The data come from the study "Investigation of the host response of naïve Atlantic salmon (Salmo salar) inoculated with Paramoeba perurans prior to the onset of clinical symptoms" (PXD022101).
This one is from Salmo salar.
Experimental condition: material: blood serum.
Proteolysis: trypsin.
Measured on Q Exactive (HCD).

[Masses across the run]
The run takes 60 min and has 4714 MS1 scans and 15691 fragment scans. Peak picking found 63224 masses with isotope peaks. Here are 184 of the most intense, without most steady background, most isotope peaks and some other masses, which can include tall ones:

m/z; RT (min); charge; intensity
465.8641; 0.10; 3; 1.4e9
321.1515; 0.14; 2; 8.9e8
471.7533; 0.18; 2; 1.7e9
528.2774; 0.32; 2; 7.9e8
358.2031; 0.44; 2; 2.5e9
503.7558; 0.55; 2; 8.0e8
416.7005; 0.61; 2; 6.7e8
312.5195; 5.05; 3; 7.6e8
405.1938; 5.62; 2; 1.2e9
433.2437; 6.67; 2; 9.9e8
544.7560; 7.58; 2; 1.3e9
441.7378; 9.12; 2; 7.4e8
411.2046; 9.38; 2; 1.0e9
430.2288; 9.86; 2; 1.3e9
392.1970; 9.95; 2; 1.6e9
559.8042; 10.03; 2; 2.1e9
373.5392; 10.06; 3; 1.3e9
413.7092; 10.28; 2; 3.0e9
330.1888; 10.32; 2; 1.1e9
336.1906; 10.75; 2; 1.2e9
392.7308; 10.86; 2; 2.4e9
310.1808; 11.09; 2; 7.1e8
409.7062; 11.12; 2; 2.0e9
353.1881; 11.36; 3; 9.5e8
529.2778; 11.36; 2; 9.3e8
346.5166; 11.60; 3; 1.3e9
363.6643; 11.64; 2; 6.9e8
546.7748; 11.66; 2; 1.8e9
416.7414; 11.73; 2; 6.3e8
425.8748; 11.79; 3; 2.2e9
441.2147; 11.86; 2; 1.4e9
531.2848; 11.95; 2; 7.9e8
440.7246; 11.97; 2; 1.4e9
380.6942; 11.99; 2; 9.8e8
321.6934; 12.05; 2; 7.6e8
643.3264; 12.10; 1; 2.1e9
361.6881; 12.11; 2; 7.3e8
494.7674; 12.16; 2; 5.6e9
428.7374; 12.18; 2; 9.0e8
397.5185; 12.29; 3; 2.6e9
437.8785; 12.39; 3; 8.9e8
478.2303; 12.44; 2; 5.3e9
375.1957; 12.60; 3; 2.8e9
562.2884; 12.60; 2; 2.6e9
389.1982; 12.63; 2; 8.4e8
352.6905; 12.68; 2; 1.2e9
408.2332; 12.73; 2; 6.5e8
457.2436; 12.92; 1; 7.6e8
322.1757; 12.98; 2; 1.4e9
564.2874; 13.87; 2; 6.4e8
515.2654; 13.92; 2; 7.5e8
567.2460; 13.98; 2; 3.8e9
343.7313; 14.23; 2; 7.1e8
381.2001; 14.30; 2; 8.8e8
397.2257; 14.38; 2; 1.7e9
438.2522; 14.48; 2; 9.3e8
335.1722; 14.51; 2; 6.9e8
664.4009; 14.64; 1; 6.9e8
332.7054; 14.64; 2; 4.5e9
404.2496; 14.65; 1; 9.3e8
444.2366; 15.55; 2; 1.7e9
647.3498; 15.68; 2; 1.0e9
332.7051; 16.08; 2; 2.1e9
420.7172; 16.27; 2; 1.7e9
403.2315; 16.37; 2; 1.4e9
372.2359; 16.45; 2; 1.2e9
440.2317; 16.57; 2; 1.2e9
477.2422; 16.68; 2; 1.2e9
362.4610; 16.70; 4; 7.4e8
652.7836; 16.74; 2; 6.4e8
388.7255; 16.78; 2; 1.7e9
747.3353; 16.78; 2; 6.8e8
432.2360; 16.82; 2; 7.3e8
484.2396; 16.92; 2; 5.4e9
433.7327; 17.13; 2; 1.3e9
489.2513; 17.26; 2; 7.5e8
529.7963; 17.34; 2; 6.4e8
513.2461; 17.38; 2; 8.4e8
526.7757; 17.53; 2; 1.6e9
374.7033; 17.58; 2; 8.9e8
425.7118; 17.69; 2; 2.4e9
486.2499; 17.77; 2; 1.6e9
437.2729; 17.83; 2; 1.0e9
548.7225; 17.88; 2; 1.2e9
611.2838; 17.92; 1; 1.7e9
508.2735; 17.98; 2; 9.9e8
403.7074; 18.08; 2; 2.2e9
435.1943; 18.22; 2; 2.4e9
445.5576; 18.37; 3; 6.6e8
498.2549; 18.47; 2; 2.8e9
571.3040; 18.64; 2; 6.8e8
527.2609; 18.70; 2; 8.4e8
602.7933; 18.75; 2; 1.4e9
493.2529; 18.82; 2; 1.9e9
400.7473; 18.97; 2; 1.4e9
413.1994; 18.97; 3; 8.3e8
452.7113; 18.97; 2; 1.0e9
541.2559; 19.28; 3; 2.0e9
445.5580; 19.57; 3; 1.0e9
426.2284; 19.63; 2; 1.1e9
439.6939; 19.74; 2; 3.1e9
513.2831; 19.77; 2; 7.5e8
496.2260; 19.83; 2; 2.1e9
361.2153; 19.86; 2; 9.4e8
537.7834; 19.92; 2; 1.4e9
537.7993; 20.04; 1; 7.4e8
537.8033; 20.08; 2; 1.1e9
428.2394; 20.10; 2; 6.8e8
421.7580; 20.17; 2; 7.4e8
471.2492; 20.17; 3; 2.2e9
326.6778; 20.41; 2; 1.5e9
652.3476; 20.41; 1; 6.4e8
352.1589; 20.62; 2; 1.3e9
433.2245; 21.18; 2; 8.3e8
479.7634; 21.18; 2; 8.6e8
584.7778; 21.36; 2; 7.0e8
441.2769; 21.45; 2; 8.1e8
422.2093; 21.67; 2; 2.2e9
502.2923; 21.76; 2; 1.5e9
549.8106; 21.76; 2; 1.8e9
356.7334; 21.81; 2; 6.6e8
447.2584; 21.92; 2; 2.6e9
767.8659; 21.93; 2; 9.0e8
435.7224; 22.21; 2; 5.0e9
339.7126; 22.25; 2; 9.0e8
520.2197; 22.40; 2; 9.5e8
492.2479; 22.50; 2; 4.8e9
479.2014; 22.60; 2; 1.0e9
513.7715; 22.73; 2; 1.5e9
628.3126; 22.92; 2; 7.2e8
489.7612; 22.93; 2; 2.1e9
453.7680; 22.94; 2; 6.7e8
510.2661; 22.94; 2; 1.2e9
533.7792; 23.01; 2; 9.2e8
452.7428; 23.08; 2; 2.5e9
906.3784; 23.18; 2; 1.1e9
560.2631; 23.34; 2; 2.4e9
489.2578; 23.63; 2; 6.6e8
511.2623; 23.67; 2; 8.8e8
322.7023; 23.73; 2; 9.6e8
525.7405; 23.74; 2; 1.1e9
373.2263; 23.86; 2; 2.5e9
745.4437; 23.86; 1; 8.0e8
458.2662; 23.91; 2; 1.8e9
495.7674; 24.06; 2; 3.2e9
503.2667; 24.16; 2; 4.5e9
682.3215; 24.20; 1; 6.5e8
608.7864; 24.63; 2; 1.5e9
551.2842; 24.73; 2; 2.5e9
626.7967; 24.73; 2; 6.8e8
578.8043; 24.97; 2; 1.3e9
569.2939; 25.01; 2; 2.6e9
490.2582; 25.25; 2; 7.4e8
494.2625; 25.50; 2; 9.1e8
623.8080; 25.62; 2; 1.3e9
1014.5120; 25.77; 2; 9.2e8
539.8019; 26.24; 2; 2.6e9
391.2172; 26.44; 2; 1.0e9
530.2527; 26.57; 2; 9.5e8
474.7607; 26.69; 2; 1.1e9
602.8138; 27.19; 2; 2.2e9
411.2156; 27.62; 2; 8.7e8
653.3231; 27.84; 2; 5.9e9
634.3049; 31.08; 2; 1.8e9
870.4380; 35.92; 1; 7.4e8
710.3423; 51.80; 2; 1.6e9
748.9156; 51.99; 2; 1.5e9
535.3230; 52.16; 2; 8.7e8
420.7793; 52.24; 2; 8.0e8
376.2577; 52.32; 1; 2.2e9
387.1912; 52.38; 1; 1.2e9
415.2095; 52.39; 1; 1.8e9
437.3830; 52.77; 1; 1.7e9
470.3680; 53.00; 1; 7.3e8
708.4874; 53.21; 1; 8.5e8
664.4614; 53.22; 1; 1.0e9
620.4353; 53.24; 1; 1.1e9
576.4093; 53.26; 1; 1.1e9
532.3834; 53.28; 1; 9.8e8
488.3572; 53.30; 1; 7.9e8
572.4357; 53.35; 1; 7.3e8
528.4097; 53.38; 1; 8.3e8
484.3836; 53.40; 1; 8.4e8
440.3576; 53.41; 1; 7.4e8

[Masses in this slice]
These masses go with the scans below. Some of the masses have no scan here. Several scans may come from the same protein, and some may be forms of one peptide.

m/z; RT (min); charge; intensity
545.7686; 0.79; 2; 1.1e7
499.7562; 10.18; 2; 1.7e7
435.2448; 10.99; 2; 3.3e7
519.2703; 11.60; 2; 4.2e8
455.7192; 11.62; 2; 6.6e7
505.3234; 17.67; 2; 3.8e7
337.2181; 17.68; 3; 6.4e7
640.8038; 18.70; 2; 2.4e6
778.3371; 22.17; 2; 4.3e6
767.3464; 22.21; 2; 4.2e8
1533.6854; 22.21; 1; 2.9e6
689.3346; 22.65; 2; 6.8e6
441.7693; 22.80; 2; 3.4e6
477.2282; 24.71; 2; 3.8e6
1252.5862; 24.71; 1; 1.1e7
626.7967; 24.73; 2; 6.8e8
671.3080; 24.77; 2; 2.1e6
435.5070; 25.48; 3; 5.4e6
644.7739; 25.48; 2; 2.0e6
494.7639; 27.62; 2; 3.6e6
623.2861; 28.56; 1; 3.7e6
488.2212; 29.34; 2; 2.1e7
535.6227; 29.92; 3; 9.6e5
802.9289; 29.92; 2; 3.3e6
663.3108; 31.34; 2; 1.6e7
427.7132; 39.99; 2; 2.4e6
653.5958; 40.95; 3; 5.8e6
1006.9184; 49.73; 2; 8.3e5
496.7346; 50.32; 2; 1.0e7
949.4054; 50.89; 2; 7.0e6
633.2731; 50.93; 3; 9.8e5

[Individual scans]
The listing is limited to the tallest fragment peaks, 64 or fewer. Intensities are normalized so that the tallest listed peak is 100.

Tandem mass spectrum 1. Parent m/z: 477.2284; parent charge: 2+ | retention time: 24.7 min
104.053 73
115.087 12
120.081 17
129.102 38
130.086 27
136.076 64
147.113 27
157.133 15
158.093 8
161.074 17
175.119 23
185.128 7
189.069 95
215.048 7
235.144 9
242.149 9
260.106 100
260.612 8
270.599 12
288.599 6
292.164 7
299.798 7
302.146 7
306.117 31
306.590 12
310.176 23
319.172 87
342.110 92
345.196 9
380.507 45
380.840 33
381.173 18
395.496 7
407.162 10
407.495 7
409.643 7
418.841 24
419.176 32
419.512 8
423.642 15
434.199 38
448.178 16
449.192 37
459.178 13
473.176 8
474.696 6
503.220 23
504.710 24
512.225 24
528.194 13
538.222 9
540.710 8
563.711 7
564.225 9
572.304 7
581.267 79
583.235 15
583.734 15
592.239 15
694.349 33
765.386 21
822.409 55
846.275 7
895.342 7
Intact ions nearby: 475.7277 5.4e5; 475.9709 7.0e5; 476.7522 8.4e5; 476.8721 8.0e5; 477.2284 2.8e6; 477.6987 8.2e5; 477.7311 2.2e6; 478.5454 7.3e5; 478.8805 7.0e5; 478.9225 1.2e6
Top candidate: MGALFDSGR (confidence 99%)
From: Galectin-3-binding protein A (LOC106613533, A0A1S3T456)
Annotated peaks:
ion	m/z
M immonium	104.053
F immonium	120.081
AL-CO internal	157.133
y1-NH3+	158.093
a2+	161.074
y1+	175.119
AL internal	185.128
b2+	189.069
GAL internal	242.149
b3+	260.106
y3-NH3+	302.146
y3+	319.172
y4+	434.199
y5+	581.267
y6+	694.349
y7+	765.386
y8+	822.409

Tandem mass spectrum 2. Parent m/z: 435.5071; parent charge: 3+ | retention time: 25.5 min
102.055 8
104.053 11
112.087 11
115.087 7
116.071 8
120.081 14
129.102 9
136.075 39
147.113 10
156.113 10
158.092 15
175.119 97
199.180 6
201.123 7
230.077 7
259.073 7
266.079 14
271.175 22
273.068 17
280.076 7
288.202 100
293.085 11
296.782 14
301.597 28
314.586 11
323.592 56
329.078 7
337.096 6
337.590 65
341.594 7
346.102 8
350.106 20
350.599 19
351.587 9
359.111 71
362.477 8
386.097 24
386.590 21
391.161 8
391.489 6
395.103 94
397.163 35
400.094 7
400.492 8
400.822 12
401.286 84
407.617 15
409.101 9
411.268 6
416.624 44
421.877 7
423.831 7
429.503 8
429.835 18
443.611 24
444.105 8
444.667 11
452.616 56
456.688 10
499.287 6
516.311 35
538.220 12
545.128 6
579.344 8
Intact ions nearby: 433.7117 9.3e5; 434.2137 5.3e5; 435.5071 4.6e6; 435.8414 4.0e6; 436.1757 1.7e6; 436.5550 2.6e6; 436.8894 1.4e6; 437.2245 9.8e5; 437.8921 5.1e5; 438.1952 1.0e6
Top candidate: DNYNEDDILR and a calcium ion in place of two protons (+37.947 Da), position not fixed by the fragments (confidence 90%)
From: Complement factor H (LOC106595673, A0ABM3CBC1)
Annotated peaks:
ion	m/z
R-NH3 immonium	112.087
Y immonium	136.075
y1-NH3+	158.092
y1+	175.119
b2+	230.077
y2-NH3+	271.175
y2+	288.202
y9+++	397.163
y3+	401.286
prec-H2O+++	429.503
prec-NH3+++	429.835
y7++	456.688
y4-NH3+	499.287
y4+	516.311
y8++	538.220

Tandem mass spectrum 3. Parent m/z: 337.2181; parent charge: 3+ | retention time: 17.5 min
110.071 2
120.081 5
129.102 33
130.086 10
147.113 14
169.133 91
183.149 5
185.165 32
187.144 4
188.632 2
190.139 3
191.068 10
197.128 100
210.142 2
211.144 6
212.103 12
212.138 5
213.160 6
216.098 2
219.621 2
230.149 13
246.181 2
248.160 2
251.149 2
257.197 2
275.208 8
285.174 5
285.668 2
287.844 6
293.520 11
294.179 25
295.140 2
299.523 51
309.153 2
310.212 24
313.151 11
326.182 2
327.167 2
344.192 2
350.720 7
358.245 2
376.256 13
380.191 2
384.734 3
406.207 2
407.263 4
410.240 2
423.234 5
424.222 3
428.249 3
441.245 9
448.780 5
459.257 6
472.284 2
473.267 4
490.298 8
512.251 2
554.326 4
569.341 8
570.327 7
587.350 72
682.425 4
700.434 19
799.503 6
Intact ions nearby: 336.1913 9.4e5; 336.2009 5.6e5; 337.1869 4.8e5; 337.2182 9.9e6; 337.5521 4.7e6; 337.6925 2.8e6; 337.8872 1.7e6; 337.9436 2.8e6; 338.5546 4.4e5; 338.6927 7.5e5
Top candidate: IPVIPNTKK (confidence 99%)
From: Complement factor H (LOC106595673, A0ABM3CBC1)
Annotated peaks:
ion	m/z
y1-H2O+	129.102
y1-NH3+	130.086
y1+	147.113
a2+	183.149
y3++	188.632
b2+	211.144
y2-H2O+	257.197
y2+	275.208
y5-H2O++	285.174
y5-NH3++	285.668
y5++	294.179
PNT-H2O internal	295.140
y8+++	299.523
b3+	310.212
PNT internal	313.151
NTK-H2O internal	326.182
NTK internal	344.192
y6++	350.720
y3-H2O+	358.245
y3+	376.256
PVIP internal	407.263
PNTK internal	441.245
y8++	448.780
y4-H2O+	472.284
y4-NH3+	473.267
y4+	490.298
y5-H2O+	569.341
y5-NH3+	570.327
y5+	587.350
y6-H2O+	682.425
y6+	700.434
y7+	799.503

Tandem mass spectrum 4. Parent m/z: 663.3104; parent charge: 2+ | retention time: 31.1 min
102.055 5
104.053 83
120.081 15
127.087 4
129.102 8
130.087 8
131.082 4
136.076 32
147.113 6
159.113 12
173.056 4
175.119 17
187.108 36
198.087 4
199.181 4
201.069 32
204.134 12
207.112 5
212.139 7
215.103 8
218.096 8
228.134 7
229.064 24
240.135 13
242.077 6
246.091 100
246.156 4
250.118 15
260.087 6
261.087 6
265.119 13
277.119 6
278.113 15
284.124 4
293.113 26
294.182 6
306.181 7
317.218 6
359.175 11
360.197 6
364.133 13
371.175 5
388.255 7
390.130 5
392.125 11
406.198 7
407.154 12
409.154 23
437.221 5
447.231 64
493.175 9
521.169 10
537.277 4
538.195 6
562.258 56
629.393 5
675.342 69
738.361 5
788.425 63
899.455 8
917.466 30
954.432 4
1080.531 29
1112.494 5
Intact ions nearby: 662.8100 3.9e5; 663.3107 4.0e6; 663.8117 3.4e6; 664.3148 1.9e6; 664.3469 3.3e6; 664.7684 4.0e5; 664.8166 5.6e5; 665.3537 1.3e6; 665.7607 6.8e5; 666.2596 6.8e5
Top candidate: MNYELLDSNAR (confidence 99%)
From: Complement factor H (LOC106595673, A0ABM3CBC1)
Annotated peaks:
ion	m/z
E immonium	102.055
M immonium	104.053
Y immonium	136.076
y1+	175.119
a2+	218.096
b2-NH3+	229.064
b2+	246.091
y2+	246.156
NY-CO internal	250.118
YE-CO internal	265.119
NY internal	278.113
YE internal	293.113
y3+	360.197
b3-NH3+	392.125
YEL internal	406.198
NYE internal	407.154
b3+	409.154
y4+	447.231
b4-NH3+	521.169
b4+	538.195
y5+	562.258
y6+	675.342
y7+	788.425
y8-H2O+	899.455
y8+	917.466
y9+	1080.531

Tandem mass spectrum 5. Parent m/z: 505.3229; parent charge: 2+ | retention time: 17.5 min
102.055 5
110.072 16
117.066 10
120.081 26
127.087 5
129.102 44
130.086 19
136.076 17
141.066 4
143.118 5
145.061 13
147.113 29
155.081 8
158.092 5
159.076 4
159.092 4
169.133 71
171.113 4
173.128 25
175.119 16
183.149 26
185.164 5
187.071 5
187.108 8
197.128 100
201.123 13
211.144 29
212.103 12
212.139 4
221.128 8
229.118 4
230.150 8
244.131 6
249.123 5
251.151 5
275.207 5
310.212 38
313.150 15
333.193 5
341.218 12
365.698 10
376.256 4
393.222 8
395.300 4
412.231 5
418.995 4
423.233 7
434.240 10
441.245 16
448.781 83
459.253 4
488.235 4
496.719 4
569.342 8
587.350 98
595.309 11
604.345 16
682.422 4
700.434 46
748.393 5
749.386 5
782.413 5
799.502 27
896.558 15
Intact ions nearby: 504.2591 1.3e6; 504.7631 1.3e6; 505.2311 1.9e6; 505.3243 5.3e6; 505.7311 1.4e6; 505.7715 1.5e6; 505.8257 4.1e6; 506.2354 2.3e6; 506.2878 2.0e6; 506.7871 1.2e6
Same neutral mass as scan 3, in a different charge state and at about the same time. Shared peaks include that scan's b3+, y1+, y2+, y3+, y5+, y6+, y7+ and y8++.
Top candidate: IPVIPNTKK (confidence 99%)
From: Complement factor H (LOC106595673, A0ABM3CBC1)
Annotated peaks:
ion	m/z
y1-H2O+	129.102
y1-NH3+	130.086
y1+	147.113
PV-CO internal	169.133
a2+	183.149
PV internal	197.128
b2+	211.144
PN internal	212.103
TK-H2O internal	212.139
TK internal	230.150
y2+	275.207
b3+	310.212
PNT internal	313.150
y3+	376.256
PNTK internal	441.245
y8++	448.781
y5-H2O+	569.342
y5+	587.350
y6-H2O+	682.422
y6+	700.434
y7+	799.502
y8+	896.558

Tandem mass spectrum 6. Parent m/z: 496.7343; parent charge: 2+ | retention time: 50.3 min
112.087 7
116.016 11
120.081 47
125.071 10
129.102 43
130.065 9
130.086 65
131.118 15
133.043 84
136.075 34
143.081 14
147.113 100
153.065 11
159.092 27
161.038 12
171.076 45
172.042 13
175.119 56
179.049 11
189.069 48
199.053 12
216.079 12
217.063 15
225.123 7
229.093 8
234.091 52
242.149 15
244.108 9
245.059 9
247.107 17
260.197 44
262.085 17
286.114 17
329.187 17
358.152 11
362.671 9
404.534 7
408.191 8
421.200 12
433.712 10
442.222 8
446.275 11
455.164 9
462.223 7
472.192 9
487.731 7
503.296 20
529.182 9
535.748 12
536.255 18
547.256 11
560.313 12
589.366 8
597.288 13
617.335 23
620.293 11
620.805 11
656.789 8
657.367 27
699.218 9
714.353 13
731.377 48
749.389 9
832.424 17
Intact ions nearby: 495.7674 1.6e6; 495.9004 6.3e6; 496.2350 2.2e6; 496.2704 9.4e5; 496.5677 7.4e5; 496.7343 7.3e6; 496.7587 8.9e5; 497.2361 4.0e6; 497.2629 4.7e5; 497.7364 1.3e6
Top candidate: C[Carbamidomethyl]TNNGWIK (confidence 99%)
From: Complement factor H (LOC106595673, A0ABM3CBC1)
Annotated peaks:
ion	m/z
y1-H2O+	129.102
y1-NH3+	130.086
a1+	133.043
y1+	147.113
W immonium	159.092
NN internal	229.093
a2+	234.091
GW internal	244.108
y2+	260.197
b2+	262.085
NNG internal	286.114
NGW internal	358.152
y3+	446.275
NNGW internal	472.192
prec-H2O++	487.731
y4+	503.296
b5-H2O+	529.182
y5+	617.335
y6-NH3+	714.353
y6+	731.377
y7+	832.424

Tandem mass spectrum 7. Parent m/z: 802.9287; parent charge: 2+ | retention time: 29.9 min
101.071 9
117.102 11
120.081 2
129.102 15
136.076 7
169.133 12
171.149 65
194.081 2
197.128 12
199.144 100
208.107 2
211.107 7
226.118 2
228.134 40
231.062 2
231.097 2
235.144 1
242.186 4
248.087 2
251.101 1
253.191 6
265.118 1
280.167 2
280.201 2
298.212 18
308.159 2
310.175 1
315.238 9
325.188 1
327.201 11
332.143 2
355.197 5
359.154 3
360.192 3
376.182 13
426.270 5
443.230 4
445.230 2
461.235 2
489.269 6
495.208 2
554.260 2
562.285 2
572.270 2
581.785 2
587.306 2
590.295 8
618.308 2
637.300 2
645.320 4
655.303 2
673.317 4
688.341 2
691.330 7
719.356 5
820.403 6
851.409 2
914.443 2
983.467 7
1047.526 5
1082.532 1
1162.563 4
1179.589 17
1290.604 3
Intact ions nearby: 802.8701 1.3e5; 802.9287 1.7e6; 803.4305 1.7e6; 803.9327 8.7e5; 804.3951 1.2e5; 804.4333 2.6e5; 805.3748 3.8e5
Top candidate: VVVQPVYTTEIKDN (confidence 99%)
From: Galectin-3-binding protein A (LOC106613533, A0A1S3T456)
Annotated peaks:
ion	m/z
Q immonium	101.071
Y immonium	136.076
PV-CO internal	169.133
a2+	171.149
PV internal	197.128
b2+	199.144
QP internal	226.118
VQ internal	228.134
y2-NH3+	231.062
TE internal	231.097
IK internal	242.186
y2+	248.087
YT internal	265.118
b3-H2O+	280.201
b3+	298.212
VQP internal	325.188
VVQ internal	327.201
TTE internal	332.143
y3-NH3+	359.154
PVY internal	360.192
y3+	376.182
b4+	426.270
TTEI internal	445.230
y4+	489.269
YTTE internal	495.208
PVYTT internal	562.285
y10-NH3++	581.785
y10++	590.295
y5+	618.308
y11-H2O++	645.320
PVYTTE internal	691.330
y6+	719.356
y7+	820.403
y8+	983.467
y9+	1082.532
y10-NH3+	1162.563
y10+	1179.589

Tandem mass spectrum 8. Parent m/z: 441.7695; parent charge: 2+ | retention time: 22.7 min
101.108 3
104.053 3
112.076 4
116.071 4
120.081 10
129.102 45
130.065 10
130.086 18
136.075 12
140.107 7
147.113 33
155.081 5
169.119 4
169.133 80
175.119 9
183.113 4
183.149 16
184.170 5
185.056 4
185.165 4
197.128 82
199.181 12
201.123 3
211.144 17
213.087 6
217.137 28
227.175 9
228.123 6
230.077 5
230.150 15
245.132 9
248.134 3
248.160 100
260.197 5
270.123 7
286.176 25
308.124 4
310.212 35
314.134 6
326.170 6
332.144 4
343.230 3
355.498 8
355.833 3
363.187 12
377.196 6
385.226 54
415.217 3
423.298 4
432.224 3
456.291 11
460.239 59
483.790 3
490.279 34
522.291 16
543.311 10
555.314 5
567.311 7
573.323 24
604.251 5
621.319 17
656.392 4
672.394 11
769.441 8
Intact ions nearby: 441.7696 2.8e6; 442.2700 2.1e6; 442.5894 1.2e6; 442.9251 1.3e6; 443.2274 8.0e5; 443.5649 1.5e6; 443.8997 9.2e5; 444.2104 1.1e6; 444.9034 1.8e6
Against scan 5, the neutral mass is about 127.11 Da lighter. The peaks in common include scan 5's b2+, b3+ and y1+. Shifted by that mass, divided by the ion's charge: that scan's y5+ to 460.239 (y4+ here), y6+ to 573.323 (y5+ here), y7+ to 672.394 (y6+ here), y8+ to 769.441 (y7+ here), y8++ to 385.226 (y7++ here).
Top candidate: IPVIPN[Deamidated]TK (confidence 99%)
From: Complement factor H (LOC106595673, A0ABM3CBC1)
Annotated peaks:
ion	m/z
K immonium	101.108
y1-H2O+	129.102
y1-NH3+	130.086
y1+	147.113
PV-CO internal	169.133
a2+	183.149
PV internal	197.128
b2+	211.144
PN[Deamidated] internal	213.087
y2-H2O+	230.150
y2+	248.160
b3+	310.212
PN[Deamidated]T internal	314.134
IPN[Deamidated] internal	326.170
y3+	363.187
y7++	385.226
b4+	423.298
y4+	460.239
PVIPN[Deamidated] internal	522.291
y5-H2O+	555.314
y5+	573.323
y6+	672.394
y7+	769.441

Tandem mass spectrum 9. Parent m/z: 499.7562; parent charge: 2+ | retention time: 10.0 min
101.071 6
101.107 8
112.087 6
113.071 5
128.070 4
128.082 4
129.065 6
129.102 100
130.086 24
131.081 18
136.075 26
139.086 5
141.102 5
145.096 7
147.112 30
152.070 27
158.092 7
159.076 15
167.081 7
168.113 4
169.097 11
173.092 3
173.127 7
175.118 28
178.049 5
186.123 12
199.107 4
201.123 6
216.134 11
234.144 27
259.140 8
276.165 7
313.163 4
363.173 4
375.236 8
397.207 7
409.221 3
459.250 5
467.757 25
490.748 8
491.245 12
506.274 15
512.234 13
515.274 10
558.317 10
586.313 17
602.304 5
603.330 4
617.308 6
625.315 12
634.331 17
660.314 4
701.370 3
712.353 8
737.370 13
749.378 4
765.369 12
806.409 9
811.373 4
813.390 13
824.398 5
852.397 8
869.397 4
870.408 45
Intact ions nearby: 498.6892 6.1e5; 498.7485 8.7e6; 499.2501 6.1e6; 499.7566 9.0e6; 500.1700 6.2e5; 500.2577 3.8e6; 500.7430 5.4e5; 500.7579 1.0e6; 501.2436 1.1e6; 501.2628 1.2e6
Top candidate: KGYQM[Oxidation]VTR (confidence 99%)
From: Complement factor H (LOC106595673, A0ABM3CBC1)
Annotated peaks:
ion	m/z
Q immonium	101.071
a1+	101.107
R-NH3 immonium	112.087
Y immonium	136.075
y1-NH3+	158.092
b2-H2O+	168.113
b2-NH3+	169.097
y1+	175.118
b2+	186.123
y2-NH3+	259.140
y2+	276.165
y3+	375.236
prec-CH4SO++	467.757
prec-H2O++	490.748
prec-NH3++	491.245
y7-CH4SO+	806.409
y6+	813.390
b7+	824.398
y7-H2O+	852.397
y7+	870.408

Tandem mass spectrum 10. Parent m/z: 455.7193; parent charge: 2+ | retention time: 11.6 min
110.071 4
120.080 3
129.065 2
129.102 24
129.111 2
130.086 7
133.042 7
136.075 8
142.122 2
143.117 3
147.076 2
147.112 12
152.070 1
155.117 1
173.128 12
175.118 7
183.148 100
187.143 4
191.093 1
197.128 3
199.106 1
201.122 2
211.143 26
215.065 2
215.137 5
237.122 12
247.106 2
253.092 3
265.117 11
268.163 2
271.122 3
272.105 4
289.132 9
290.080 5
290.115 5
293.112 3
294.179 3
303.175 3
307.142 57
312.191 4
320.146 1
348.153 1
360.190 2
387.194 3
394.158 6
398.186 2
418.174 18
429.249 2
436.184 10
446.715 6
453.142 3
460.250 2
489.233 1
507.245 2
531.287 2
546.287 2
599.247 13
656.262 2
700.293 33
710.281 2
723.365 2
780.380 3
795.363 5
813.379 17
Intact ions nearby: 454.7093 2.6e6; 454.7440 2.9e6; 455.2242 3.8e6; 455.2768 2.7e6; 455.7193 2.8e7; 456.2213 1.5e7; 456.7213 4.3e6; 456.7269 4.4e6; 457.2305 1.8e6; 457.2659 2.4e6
Top candidate: PLTYEC[Carbamidomethyl]K (confidence 99%)
From: Complement factor H (LOC106595673, A0ABM3CBC1)
Annotated peaks:
ion	m/z
y1-H2O+	129.102
y1-NH3+	130.086
C(cam) immonium	133.042
Y immonium	136.075
y1+	147.112
a2+	183.148
LT-CO internal	187.143
LT-H2O internal	197.128
b2+	211.143
LT internal	215.137
TY-CO internal	237.122
TY-H2O internal	247.106
TY internal	265.117
y2-H2O+	289.132
EC[Carbamidomethyl] internal	290.080
y2-NH3+	290.115
YE internal	293.112
b3-H2O+	294.179
y2+	307.142
b3+	312.191
TYE internal	394.158
y6-H2O++	398.186
y3-H2O+	418.174
y3+	436.184
prec-H2O++	446.715
YEC[Carbamidomethyl] internal	453.142
LTYE internal	507.245
y4+	599.247
y5+	700.293
y6-H2O+	795.363
y6+	813.379

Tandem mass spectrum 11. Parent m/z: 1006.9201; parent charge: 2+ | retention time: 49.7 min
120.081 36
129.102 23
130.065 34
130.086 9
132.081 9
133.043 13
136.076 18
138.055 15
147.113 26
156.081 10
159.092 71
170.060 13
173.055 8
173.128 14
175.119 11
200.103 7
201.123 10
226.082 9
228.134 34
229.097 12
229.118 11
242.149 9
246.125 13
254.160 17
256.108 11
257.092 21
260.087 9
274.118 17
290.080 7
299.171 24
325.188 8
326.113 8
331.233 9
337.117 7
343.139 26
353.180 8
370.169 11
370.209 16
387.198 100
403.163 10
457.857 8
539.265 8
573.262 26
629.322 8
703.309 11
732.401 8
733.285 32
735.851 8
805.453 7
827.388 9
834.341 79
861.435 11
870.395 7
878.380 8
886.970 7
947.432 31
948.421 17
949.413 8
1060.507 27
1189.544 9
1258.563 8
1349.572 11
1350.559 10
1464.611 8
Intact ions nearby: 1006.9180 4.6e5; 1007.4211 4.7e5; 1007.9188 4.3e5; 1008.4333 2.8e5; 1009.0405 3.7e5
Top candidate: WSSSTDC[Carbamidomethyl]ELITC[Carbamidomethyl]GEPRD (confidence 99%)
From: Complement factor H (LOC106595673, A0ABM3CBC1)
Annotated peaks:
ion	m/z
C(cam) immonium	133.043
W immonium	159.092
a2+	246.125
PR internal	254.160
b2-H2O+	256.108
b2+	274.118
C[Carbamidomethyl]E internal	290.080
b3-H2O+	343.139
y3-NH3+	370.169
y3+	387.198
C[Carbamidomethyl]EL internal	403.163
y5+	573.262
y6+	733.285
y7+	834.341
y8+	947.432
y9+	1060.507
y10+	1189.544
y11+	1349.572
y12+	1464.611

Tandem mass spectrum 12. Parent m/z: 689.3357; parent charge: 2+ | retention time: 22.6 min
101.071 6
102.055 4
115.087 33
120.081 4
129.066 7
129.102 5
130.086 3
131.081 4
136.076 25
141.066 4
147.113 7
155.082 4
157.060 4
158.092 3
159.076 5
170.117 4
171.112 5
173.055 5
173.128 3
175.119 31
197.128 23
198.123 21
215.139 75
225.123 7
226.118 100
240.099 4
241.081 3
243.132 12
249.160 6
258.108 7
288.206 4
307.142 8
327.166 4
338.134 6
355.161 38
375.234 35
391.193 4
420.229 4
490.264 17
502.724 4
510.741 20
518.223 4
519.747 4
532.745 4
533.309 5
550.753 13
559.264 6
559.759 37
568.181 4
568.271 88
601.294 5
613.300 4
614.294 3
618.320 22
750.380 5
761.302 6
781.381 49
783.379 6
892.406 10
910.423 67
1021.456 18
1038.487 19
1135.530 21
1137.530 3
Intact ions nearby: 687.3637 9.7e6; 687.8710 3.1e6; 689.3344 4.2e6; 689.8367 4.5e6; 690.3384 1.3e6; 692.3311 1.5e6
Top candidate: ELPQEYQDSIR (confidence 99%)
From: Galectin-3-binding protein A (LOC106613533, A0A1S3T456)
Annotated peaks:
ion	m/z
Q immonium	101.071
a1+	102.055
Y immonium	136.076
y1-NH3+	158.092
y1+	175.119
PQ-CO internal	198.123
a2+	215.139
b2-H2O+	225.123
PQ internal	226.118
QE-H2O internal	240.099
b2+	243.132
QE internal	258.108
y2+	288.206
PQE internal	355.161
y3+	375.234
y6++	391.193
y4+	490.264
y8-H2O++	510.741
PQEY internal	518.223
y8++	519.747
y9-H2O++	559.264
y9-NH3++	559.759
y9++	568.271
y5-NH3+	601.294
y5+	618.320
y6+	781.381
y7-H2O+	892.406
y7+	910.423
y8-NH3+	1021.456
y8+	1038.487
y9+	1135.530

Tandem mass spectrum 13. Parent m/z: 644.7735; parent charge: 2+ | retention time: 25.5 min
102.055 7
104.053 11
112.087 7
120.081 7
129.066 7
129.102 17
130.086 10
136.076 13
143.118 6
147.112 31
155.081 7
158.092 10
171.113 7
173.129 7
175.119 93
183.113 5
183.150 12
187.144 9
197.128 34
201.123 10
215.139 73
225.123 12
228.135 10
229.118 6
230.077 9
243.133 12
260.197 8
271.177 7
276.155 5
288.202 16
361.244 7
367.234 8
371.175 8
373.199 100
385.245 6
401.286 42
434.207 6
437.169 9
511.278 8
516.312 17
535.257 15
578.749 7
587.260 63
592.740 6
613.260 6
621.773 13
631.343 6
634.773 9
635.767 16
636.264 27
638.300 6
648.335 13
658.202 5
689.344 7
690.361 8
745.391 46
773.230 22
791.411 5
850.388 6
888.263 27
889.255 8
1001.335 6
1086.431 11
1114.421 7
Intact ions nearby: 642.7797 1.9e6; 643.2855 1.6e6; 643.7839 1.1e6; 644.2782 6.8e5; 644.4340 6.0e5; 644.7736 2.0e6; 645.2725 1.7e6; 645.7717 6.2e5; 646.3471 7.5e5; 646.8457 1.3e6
Against scan 2, this peptide measures about 15.97 Da lighter. Shared peaks include scan 2's b2+, y1+, y2+, y3+ and y4+.
Top candidate: DNYNEDDILR plus a sodium ion in place of a proton (+21.982 Da), site not determined (confidence 90%)
From: Complement factor H (LOC106595673, A0ABM3CBC1)
Annotated peaks:
ion	m/z
R-NH3 immonium	112.087
Y immonium	136.076
y1-NH3+	158.092
y1+	175.119
b2+	230.077
y2-NH3+	271.177
y2+	288.202
y3+	401.286
y4+	516.312
y9-NH3++	578.749
y9++	587.260
y5+	631.343
prec-H2O++	635.767
prec-NH3++	636.264
b5+	658.202
b6+	773.230
b7+	888.263
b8+	1001.335
a9+	1086.431
b9+	1114.421

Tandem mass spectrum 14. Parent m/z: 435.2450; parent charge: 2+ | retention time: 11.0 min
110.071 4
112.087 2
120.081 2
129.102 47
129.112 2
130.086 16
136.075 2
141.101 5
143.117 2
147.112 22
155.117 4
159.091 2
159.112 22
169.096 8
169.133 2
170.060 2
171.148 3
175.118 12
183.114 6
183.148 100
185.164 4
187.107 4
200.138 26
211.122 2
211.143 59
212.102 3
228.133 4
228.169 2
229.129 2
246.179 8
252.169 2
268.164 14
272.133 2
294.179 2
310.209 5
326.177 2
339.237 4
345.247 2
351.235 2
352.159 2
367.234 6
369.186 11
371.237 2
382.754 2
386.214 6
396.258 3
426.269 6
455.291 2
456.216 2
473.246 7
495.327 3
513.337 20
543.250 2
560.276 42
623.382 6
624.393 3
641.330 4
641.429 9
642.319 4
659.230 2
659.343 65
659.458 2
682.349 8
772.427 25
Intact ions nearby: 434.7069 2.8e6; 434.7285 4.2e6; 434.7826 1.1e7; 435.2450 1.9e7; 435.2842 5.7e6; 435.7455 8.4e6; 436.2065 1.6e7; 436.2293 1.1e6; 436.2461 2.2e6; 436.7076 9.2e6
Top candidate: PLVSSPNR (confidence 99%)
From: Complement factor H (LOC106595673, A0ABM3CBC1)
Annotated peaks:
ion	m/z
R-NH3 immonium	112.087
R immonium	129.112
VS-CO internal	159.112
VS-H2O internal	169.096
y1+	175.118
a2+	183.148
VS internal	187.107
b2+	211.143
PN internal	212.102
y2-NH3+	272.133
b3+	310.209
y3-NH3+	369.186
y3+	386.214
y4-NH3+	456.216
y4+	473.246
y5-NH3+	543.250
y5+	560.276
y6-H2O+	641.330
y6-NH3+	642.319
y6+	659.343
y7+	772.427

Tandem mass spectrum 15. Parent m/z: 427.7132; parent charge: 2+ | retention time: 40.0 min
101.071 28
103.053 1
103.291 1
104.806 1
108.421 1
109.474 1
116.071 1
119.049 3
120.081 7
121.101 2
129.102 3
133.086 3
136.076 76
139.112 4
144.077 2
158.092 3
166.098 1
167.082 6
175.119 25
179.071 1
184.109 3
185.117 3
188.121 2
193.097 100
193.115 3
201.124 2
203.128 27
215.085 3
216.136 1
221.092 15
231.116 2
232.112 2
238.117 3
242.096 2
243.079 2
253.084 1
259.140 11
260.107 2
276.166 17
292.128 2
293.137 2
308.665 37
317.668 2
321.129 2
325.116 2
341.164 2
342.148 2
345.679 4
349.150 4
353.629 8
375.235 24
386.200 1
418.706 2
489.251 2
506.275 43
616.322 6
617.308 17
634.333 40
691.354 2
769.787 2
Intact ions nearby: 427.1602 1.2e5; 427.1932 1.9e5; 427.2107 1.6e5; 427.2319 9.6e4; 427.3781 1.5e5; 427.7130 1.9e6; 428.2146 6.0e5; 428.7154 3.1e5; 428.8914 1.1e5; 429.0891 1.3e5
Compared with scan 9, this peptide measures about 144.09 Da lighter. Shared peaks include scan 9's y1+, y2+ and y3+.
Top candidate: GYQMVTR (confidence 99%)
From: Complement factor H (LOC106595673, A0ABM3CBC1)
Annotated peaks:
ion	m/z
Q immonium	101.071
Y immonium	136.076
y1-NH3+	158.092
y1+	175.119
a2+	193.097
VT internal	201.124
b2+	221.092
MV internal	231.116
QM-CO internal	232.112
y2-NH3+	259.140
QM internal	260.107
y2+	276.166
YQ internal	292.128
y5-H2O++	308.665
y5++	317.668
b3+	349.150
y3+	375.235
prec-H2O++	418.706
y4-NH3+	489.251
y4+	506.275
y5-H2O+	616.322
y5-NH3+	617.308
y5+	634.333

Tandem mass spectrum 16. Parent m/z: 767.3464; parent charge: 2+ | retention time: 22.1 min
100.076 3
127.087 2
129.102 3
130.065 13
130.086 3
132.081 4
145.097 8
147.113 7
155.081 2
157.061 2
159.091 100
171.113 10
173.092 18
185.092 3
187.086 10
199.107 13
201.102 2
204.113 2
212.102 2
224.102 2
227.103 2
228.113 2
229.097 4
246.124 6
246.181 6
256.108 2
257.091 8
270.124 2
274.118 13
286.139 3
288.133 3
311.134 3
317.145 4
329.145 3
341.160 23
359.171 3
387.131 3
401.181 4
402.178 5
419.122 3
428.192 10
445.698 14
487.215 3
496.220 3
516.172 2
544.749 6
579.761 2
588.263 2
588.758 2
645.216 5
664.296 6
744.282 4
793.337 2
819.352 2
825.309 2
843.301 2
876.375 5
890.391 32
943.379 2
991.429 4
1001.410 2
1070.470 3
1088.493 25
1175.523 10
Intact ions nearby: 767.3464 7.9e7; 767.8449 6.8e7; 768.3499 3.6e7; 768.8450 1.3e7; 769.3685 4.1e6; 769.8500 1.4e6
Top candidate: ATWSPTPEC[Carbamidomethyl]EEVK (confidence 99%)
From: Complement factor H (LOC106595673, A0ABM3CBC1)
Annotated peaks:
ion	m/z
y1-H2O+	129.102
y1-NH3+	130.086
a2+	145.097
y1+	147.113
b2-H2O+	155.081
W immonium	159.091
PT-CO internal	171.113
b2+	173.092
SP internal	185.092
PT internal	199.107
PE internal	227.103
WS-CO internal	246.124
y2+	246.181
WS-H2O internal	256.108
TW-H2O internal	270.124
WS internal	274.118
SPT internal	286.139
TW internal	288.133
b3-H2O+	341.160
b3+	359.171
PEC[Carbamidomethyl] internal	387.131
EC[Carbamidomethyl]E internal	419.122
b4-H2O+	428.192
y7++	445.698
y8-H2O++	487.215
y8++	496.220
PEC[Carbamidomethyl]E internal	516.172
y9++	544.749
y10++	588.263
PEC[Carbamidomethyl]EE internal	645.216
y5+	664.296
PEC[Carbamidomethyl]EEV internal	744.282
y6+	793.337
y7+	890.391
y8+	991.429
y9-H2O+	1070.470
y9+	1088.493
y10+	1175.523

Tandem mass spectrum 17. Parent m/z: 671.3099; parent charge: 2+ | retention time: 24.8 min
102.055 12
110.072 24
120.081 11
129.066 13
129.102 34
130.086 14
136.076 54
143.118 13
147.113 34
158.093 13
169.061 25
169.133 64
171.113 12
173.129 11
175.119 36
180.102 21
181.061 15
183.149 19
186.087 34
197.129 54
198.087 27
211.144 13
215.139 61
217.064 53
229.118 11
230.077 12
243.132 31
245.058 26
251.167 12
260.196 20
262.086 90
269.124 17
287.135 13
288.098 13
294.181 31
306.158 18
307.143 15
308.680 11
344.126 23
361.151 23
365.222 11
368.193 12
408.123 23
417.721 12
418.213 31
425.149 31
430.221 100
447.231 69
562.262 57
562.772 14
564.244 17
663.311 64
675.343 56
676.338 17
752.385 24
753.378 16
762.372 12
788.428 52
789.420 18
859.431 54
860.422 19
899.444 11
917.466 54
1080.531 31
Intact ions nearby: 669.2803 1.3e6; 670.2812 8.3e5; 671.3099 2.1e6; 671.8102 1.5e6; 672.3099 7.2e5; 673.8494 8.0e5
Relative to scan 4, this peptide measures about 16.00 Da heavier. Recurring here: that scan's y1+, y4+, y5+, y6+, y7+, y8+ and y9+. Shifted by that mass: that scan's b2+ to 262.086, b3+ to 425.149.
Top candidate: M[Oxidation]NYELLDSNAR (confidence 99%)
From: Complement factor H (LOC106595673, A0ABM3CBC1)
Annotated peaks:
ion	m/z
E immonium	102.055
Y immonium	136.076
y1-NH3+	158.093
y1+	175.119
b2-CH4SO+	198.087
b2-NH3+	245.058
b2+	262.086
b3-CH4SO+	361.151
b3-NH3+	408.123
b3+	425.149
y4+	447.231
y5+	562.262
y6+	675.343
y7+	788.428
y8+	917.466
y9+	1080.531

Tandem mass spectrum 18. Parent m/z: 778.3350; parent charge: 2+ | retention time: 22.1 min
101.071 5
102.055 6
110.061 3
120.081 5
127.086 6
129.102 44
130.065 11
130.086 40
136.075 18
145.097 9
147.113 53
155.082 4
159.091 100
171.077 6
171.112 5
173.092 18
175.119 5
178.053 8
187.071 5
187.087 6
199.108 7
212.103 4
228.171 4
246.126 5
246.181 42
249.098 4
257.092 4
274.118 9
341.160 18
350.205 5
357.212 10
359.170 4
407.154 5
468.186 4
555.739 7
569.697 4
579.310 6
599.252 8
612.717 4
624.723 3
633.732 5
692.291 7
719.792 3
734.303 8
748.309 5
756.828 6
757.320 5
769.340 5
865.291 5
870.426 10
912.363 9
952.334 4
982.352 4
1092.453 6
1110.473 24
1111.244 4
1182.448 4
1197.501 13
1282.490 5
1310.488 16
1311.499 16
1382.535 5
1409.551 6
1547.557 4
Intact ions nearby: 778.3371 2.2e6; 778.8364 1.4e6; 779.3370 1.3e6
Against scan 16, this peptide measures about 21.98 Da heavier. Recurring here: scan 16's b2+, b3+, y1+ and y2+. Shifted by that mass, divided by the ion's charge: scan 16's y7+ to 912.363, y9+ to 1110.473, y9++ to 555.739, y10+ to 1197.501, y10++ to 599.252.
Top candidate: ATWSPTPEC[Carbamidomethyl]EEVK with a sodium ion in place of a proton (+21.982 Da); the site is not settled (confidence 90%)
From: Complement factor H (LOC106595673, A0ABM3CBC1)
Annotated peaks:
ion	m/z
E immonium	102.055
y1-H2O+	129.102
y1-NH3+	130.086
a2+	145.097
y1+	147.113
b2-H2O+	155.082
W immonium	159.091
PT-CO internal	171.112
b2+	173.092
PT internal	199.108
y2-H2O+	228.171
y2+	246.181
WS internal	274.118
b3-H2O+	341.160
y3-H2O+	357.212
b3+	359.170
y9++	555.739
y10++	599.252
y11++	692.291
y12-NH3++	734.303
prec-H2O++	769.340
y7+	912.363
y9-H2O+	1092.453
y9+	1110.473
y10+	1197.501
a11+	1282.490
b11+	1310.488
b11+ isotope	1311.499
b12+	1409.551

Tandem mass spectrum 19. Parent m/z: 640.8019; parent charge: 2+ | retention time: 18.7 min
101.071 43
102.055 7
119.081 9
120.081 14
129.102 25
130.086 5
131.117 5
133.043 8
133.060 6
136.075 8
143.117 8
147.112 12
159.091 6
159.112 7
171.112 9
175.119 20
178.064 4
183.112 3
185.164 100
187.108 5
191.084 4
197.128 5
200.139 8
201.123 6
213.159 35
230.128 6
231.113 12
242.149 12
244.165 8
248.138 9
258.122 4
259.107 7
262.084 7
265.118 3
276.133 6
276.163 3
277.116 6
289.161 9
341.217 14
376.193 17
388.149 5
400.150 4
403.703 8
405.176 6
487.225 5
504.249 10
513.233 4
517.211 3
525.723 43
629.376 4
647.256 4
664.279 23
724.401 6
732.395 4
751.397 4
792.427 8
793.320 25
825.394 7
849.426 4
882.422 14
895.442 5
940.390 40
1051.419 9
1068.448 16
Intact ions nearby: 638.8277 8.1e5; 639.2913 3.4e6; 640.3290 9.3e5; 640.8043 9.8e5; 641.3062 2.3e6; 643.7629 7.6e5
Top candidate: VIQFEC[Carbamidomethyl]QSNR (confidence 90%)
From: Complement factor H (LOC106595673, A0ABM3CBC1)
Annotated peaks:
ion	m/z
Q immonium	101.071
E immonium	102.055
F immonium	120.081
C(cam) immonium	133.043
y1+	175.119
a2+	185.164
b2+	213.159
IQ internal	242.149
QF-CO internal	248.138
FE-H2O internal	259.107
QF internal	276.133
FE internal	277.116
y2+	289.161
b3+	341.217
y3+	376.193
QFE internal	405.176
y4-NH3+	487.225
y4+	504.249
y8-H2O++	525.723
y5-NH3+	647.256
y5+	664.279
y6+	793.320
y7+	940.390
y8-NH3+	1051.419
y8+	1068.448

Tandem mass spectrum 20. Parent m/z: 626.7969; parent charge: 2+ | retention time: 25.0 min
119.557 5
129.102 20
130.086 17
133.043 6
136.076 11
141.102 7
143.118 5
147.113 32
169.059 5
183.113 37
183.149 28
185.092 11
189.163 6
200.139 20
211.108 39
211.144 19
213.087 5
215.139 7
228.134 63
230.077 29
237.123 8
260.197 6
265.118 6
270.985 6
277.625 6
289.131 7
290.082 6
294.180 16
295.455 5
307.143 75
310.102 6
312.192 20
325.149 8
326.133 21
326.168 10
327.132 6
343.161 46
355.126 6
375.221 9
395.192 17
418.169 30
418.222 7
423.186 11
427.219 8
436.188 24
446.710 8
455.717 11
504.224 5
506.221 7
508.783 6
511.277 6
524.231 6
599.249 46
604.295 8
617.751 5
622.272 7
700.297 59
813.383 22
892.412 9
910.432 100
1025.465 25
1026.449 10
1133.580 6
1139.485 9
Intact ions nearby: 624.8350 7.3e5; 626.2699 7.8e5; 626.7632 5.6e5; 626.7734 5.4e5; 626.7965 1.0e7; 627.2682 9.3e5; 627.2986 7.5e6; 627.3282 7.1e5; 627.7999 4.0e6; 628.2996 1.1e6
Against scan 10, the neutral mass is about 342.16 Da heavier. Shared peaks include that scan's y1+, y2+, y3+, y4+, y5+ and y6+.
Top candidate: INDPLTYEC[Carbamidomethyl]K (confidence 99%)
From: Complement factor H (LOC106595673, A0ABM3CBC1)
Annotated peaks:
ion	m/z
y1-H2O+	129.102
y1-NH3+	130.086
C(cam) immonium	133.043
Y immonium	136.076
y1+	147.113
PL-CO internal	183.149
DP-CO internal	185.092
a2+	200.139
b2-NH3+	211.108
PL internal	211.144
DP internal	213.087
LT internal	215.139
b2+	228.134
ND internal	230.077
TY-CO internal	237.123
TY internal	265.118
y2-H2O+	289.131
EC[Carbamidomethyl] internal	290.082
PLT-H2O internal	294.180
y2+	307.143
PLT internal	312.192
b3-H2O+	325.149
b3-NH3+	326.133
DPL internal	326.168
NDP internal	327.132
b3+	343.161
b4-NH3+	423.186
DPLT internal	427.219
y3+	436.188
y7++	455.717
y8-H2O++	504.224
y4+	599.249
PLTYE internal	604.295
y5+	700.297
y6+	813.383
y7+	910.432
y8+	1025.465

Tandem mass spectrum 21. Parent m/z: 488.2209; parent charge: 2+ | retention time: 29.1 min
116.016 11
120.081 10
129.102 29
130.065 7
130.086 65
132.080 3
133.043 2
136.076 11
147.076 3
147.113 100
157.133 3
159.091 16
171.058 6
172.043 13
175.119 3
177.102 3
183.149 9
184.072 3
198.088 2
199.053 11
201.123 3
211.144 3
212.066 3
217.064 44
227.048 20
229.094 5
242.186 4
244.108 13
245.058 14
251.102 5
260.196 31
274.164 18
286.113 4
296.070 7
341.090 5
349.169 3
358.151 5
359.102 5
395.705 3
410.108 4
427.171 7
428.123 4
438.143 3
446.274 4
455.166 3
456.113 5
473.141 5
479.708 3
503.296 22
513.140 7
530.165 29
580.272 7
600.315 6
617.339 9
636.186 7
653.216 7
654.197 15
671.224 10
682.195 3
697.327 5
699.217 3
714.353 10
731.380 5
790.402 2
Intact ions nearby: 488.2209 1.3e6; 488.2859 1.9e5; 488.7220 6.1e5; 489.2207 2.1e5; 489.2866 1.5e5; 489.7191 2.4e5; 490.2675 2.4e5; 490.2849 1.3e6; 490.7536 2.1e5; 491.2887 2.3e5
Relative to scan 6, the neutral mass is about 17.03 Da lighter. The peaks in common include scan 6's y1+, y2+, y3+, y4+, y5+ and y6+. Moved by the same mass: that scan's b2+ to 245.058.
Top candidate: C[Pyro-carbamidomethyl]TNNGWIK (confidence 75%)
From: Complement factor H (LOC106595673, A0ABM3CBC1), if the peptide is right
Annotated peaks:
ion	m/z
a1+	116.016
y1-H2O+	129.102
y1-NH3+	130.086
y1+	147.113
W immonium	159.091
a2+	217.064
b2-H2O+	227.048
NN internal	229.094
y2-H2O+	242.186
GW internal	244.108
b2+	245.058
y2+	260.196
NNG internal	286.113
b3-H2O+	341.090
NGW internal	358.151
b3+	359.102
y3+	446.274
b4-NH3+	456.113
b4+	473.141
prec-NH3++	479.708
y4+	503.296
b5-NH3+	513.140
b5+	530.165
y5-NH3+	600.315
y5+	617.339
b6-NH3+	699.217
y6-NH3+	714.353
y6+	731.380

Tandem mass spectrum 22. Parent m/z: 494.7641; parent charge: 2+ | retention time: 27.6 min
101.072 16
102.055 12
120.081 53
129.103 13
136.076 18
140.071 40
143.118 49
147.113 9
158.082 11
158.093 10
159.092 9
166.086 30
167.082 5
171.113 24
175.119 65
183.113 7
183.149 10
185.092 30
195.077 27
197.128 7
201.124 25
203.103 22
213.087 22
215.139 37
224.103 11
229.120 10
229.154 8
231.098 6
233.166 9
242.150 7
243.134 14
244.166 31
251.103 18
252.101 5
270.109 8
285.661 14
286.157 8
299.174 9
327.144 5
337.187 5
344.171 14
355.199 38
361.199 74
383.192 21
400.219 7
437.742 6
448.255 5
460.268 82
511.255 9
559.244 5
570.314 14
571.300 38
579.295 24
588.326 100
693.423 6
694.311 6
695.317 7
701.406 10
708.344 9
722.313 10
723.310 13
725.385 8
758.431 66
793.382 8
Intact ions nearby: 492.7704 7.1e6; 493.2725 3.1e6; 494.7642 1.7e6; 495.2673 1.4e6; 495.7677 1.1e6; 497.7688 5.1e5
Top candidate: ETGLQVWR (confidence 99%)
From: Macrophage-capping protein (LOC106568976, A0A1S3LWQ4)
Annotated peaks:
ion	m/z
Q immonium	101.072
a1+	102.055
GL-CO internal	143.118
y1-NH3+	158.093
W immonium	159.092
GL internal	171.113
y1+	175.119
a2+	203.103
b2-H2O+	213.087
b2+	231.098
LQ internal	242.150
b3-H2O+	270.109
y4-NH3++	286.157
GLQ internal	299.174
y2-NH3+	344.171
y2+	361.199
b4-H2O+	383.192
TGLQ internal	400.219
y3+	460.268
b5-H2O+	511.255
y4-H2O+	570.314
y4-NH3+	571.300
y4+	588.326
y5+	701.406
y6+	758.431

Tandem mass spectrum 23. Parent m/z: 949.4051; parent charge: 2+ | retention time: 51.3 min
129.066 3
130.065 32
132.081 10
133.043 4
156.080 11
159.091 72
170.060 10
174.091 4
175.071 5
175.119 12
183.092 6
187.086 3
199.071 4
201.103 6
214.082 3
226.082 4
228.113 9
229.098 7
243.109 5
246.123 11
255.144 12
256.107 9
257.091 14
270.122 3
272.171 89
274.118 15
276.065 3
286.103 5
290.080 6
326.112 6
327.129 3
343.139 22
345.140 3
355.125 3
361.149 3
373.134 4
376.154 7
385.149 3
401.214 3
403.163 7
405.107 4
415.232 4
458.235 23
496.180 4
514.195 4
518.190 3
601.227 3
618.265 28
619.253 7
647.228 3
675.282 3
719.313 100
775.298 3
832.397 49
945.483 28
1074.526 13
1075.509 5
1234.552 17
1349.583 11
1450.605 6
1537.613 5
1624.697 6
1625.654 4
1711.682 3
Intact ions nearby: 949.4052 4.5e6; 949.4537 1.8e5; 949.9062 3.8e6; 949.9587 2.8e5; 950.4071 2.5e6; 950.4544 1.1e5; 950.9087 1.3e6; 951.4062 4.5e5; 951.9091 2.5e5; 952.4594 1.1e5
Relative to scan 11, the neutral mass is about 115.03 Da lighter. The peaks in common include scan 11's b2+. Shifted by that mass: that scan's y3+ to 272.171 (y2+ here), y5+ to 458.235 (y4+ here), y6+ to 618.265 (y5+ here), y7+ to 719.313 (y6+ here), y8+ to 832.397 (y7+ here).
Top candidate: WSSSTDC[Carbamidomethyl]ELITC[Carbamidomethyl]GEPR (confidence 99%)
From: Complement factor H (LOC106595673, A0ABM3CBC1)
Annotated peaks:
ion	m/z
C(cam) immonium	133.043
W immonium	159.091
SS internal	175.071
y1+	175.119
a2+	246.123
y2-NH3+	255.144
b2-H2O+	256.107
y2+	272.171
b2+	274.118
DC[Carbamidomethyl] internal	276.065
C[Carbamidomethyl]E internal	290.080
b3-H2O+	343.139
b3+	361.149
y3+	401.214
C[Carbamidomethyl]EL internal	403.163
DC[Carbamidomethyl]E internal	405.107
y4+	458.235
DC[Carbamidomethyl]EL internal	518.190
y5+	618.265
y6+	719.313
y7+	832.397
y8+	945.483
y9+	1074.526
y10+	1234.552
y11+	1349.583
y14+	1624.697

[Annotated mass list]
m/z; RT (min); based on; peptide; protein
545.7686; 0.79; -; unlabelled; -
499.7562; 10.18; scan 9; KGYQM[Oxidation]VTR; Complement factor H (A0ABM3CBC1)
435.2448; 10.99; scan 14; PLVSSPNR; Complement factor H (A0ABM3CBC1)
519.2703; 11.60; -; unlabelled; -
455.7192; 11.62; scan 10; PLTYEC[Carbamidomethyl]K; Complement factor H (A0ABM3CBC1)
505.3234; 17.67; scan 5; IPVIPNTKK; Complement factor H (A0ABM3CBC1)
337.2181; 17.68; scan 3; IPVIPNTKK; Complement factor H (A0ABM3CBC1)
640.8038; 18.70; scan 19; VIQFEC[Carbamidomethyl]QSNR; Complement factor H (A0ABM3CBC1)
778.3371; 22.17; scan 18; ATWSPTPEC[Carbamidomethyl]EEVK with a sodium ion in place of a proton (+21.982 Da); the site is not settled; Complement factor H (A0ABM3CBC1)
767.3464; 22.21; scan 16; ATWSPTPEC[Carbamidomethyl]EEVK; Complement factor H (A0ABM3CBC1)
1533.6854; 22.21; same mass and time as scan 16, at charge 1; ATWSPTPEC[Carbamidomethyl]EEVK; Complement factor H (A0ABM3CBC1)
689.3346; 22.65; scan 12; ELPQEYQDSIR; Galectin-3-binding protein A (A0A1S3T456)
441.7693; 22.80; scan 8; IPVIPN[Deamidated]TK; Complement factor H (A0ABM3CBC1)
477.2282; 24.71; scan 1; MGALFDSGR; Galectin-3-binding protein A (A0A1S3T456)
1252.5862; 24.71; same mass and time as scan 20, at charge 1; INDPLTYEC[Carbamidomethyl]K; Complement factor H (A0ABM3CBC1)
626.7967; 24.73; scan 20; INDPLTYEC[Carbamidomethyl]K; Complement factor H (A0ABM3CBC1)
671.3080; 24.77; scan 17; M[Oxidation]NYELLDSNAR; Complement factor H (A0ABM3CBC1)
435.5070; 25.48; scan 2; DNYNEDDILR plus a calcium ion in place of two protons (+37.947 Da), site not determined; Complement factor H (A0ABM3CBC1)
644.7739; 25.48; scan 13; DNYNEDDILR with a sodium ion in place of a proton (+21.982 Da) (unlocalised); Complement factor H (A0ABM3CBC1)
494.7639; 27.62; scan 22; ETGLQVWR; Macrophage-capping protein (A0A1S3LWQ4)
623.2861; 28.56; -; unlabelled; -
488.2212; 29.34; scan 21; C[Pyro-carbamidomethyl]TNNGWIK (uncertain); Complement factor H (A0ABM3CBC1), if the peptide is right
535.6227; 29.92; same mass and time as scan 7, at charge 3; VVVQPVYTTEIKDN; Galectin-3-binding protein A (A0A1S3T456)
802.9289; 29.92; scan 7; VVVQPVYTTEIKDN; Galectin-3-binding protein A (A0A1S3T456)
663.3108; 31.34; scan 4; MNYELLDSNAR; Complement factor H (A0ABM3CBC1)
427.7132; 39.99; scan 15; GYQMVTR; Complement factor H (A0ABM3CBC1)
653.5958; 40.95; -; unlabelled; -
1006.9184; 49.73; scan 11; WSSSTDC[Carbamidomethyl]ELITC[Carbamidomethyl]GEPRD; Complement factor H (A0ABM3CBC1)
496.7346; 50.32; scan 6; C[Carbamidomethyl]TNNGWIK; Complement factor H (A0ABM3CBC1)
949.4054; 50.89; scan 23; WSSSTDC[Carbamidomethyl]ELITC[Carbamidomethyl]GEPR; Complement factor H (A0ABM3CBC1)
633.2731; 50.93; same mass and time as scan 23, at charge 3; WSSSTDC[Carbamidomethyl]ELITC[Carbamidomethyl]GEPR; Complement factor H (A0ABM3CBC1)

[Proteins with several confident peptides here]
- Scans 1, 7 and 12: 3 peptides of Galectin-3-binding protein A (LOC106613533, A0A1S3T456). These scans cover residues 150-158, 507-517 and 571-584 of its 584 residues.
- Scans 2, 3, 4, 5, 6, 8, 9, 10, 11, 13, 14, 15, 16, 17, 18, 19, 20 and 23: 14 peptides of Complement factor H (LOC106595673, A0ABM3CBC1). These scans cover residues 69-76, 118-125, 171-180, 225-234, 258-270, 325-349, 414-434 and 523-531 of its 825 residues. Scan 21 may belong here too.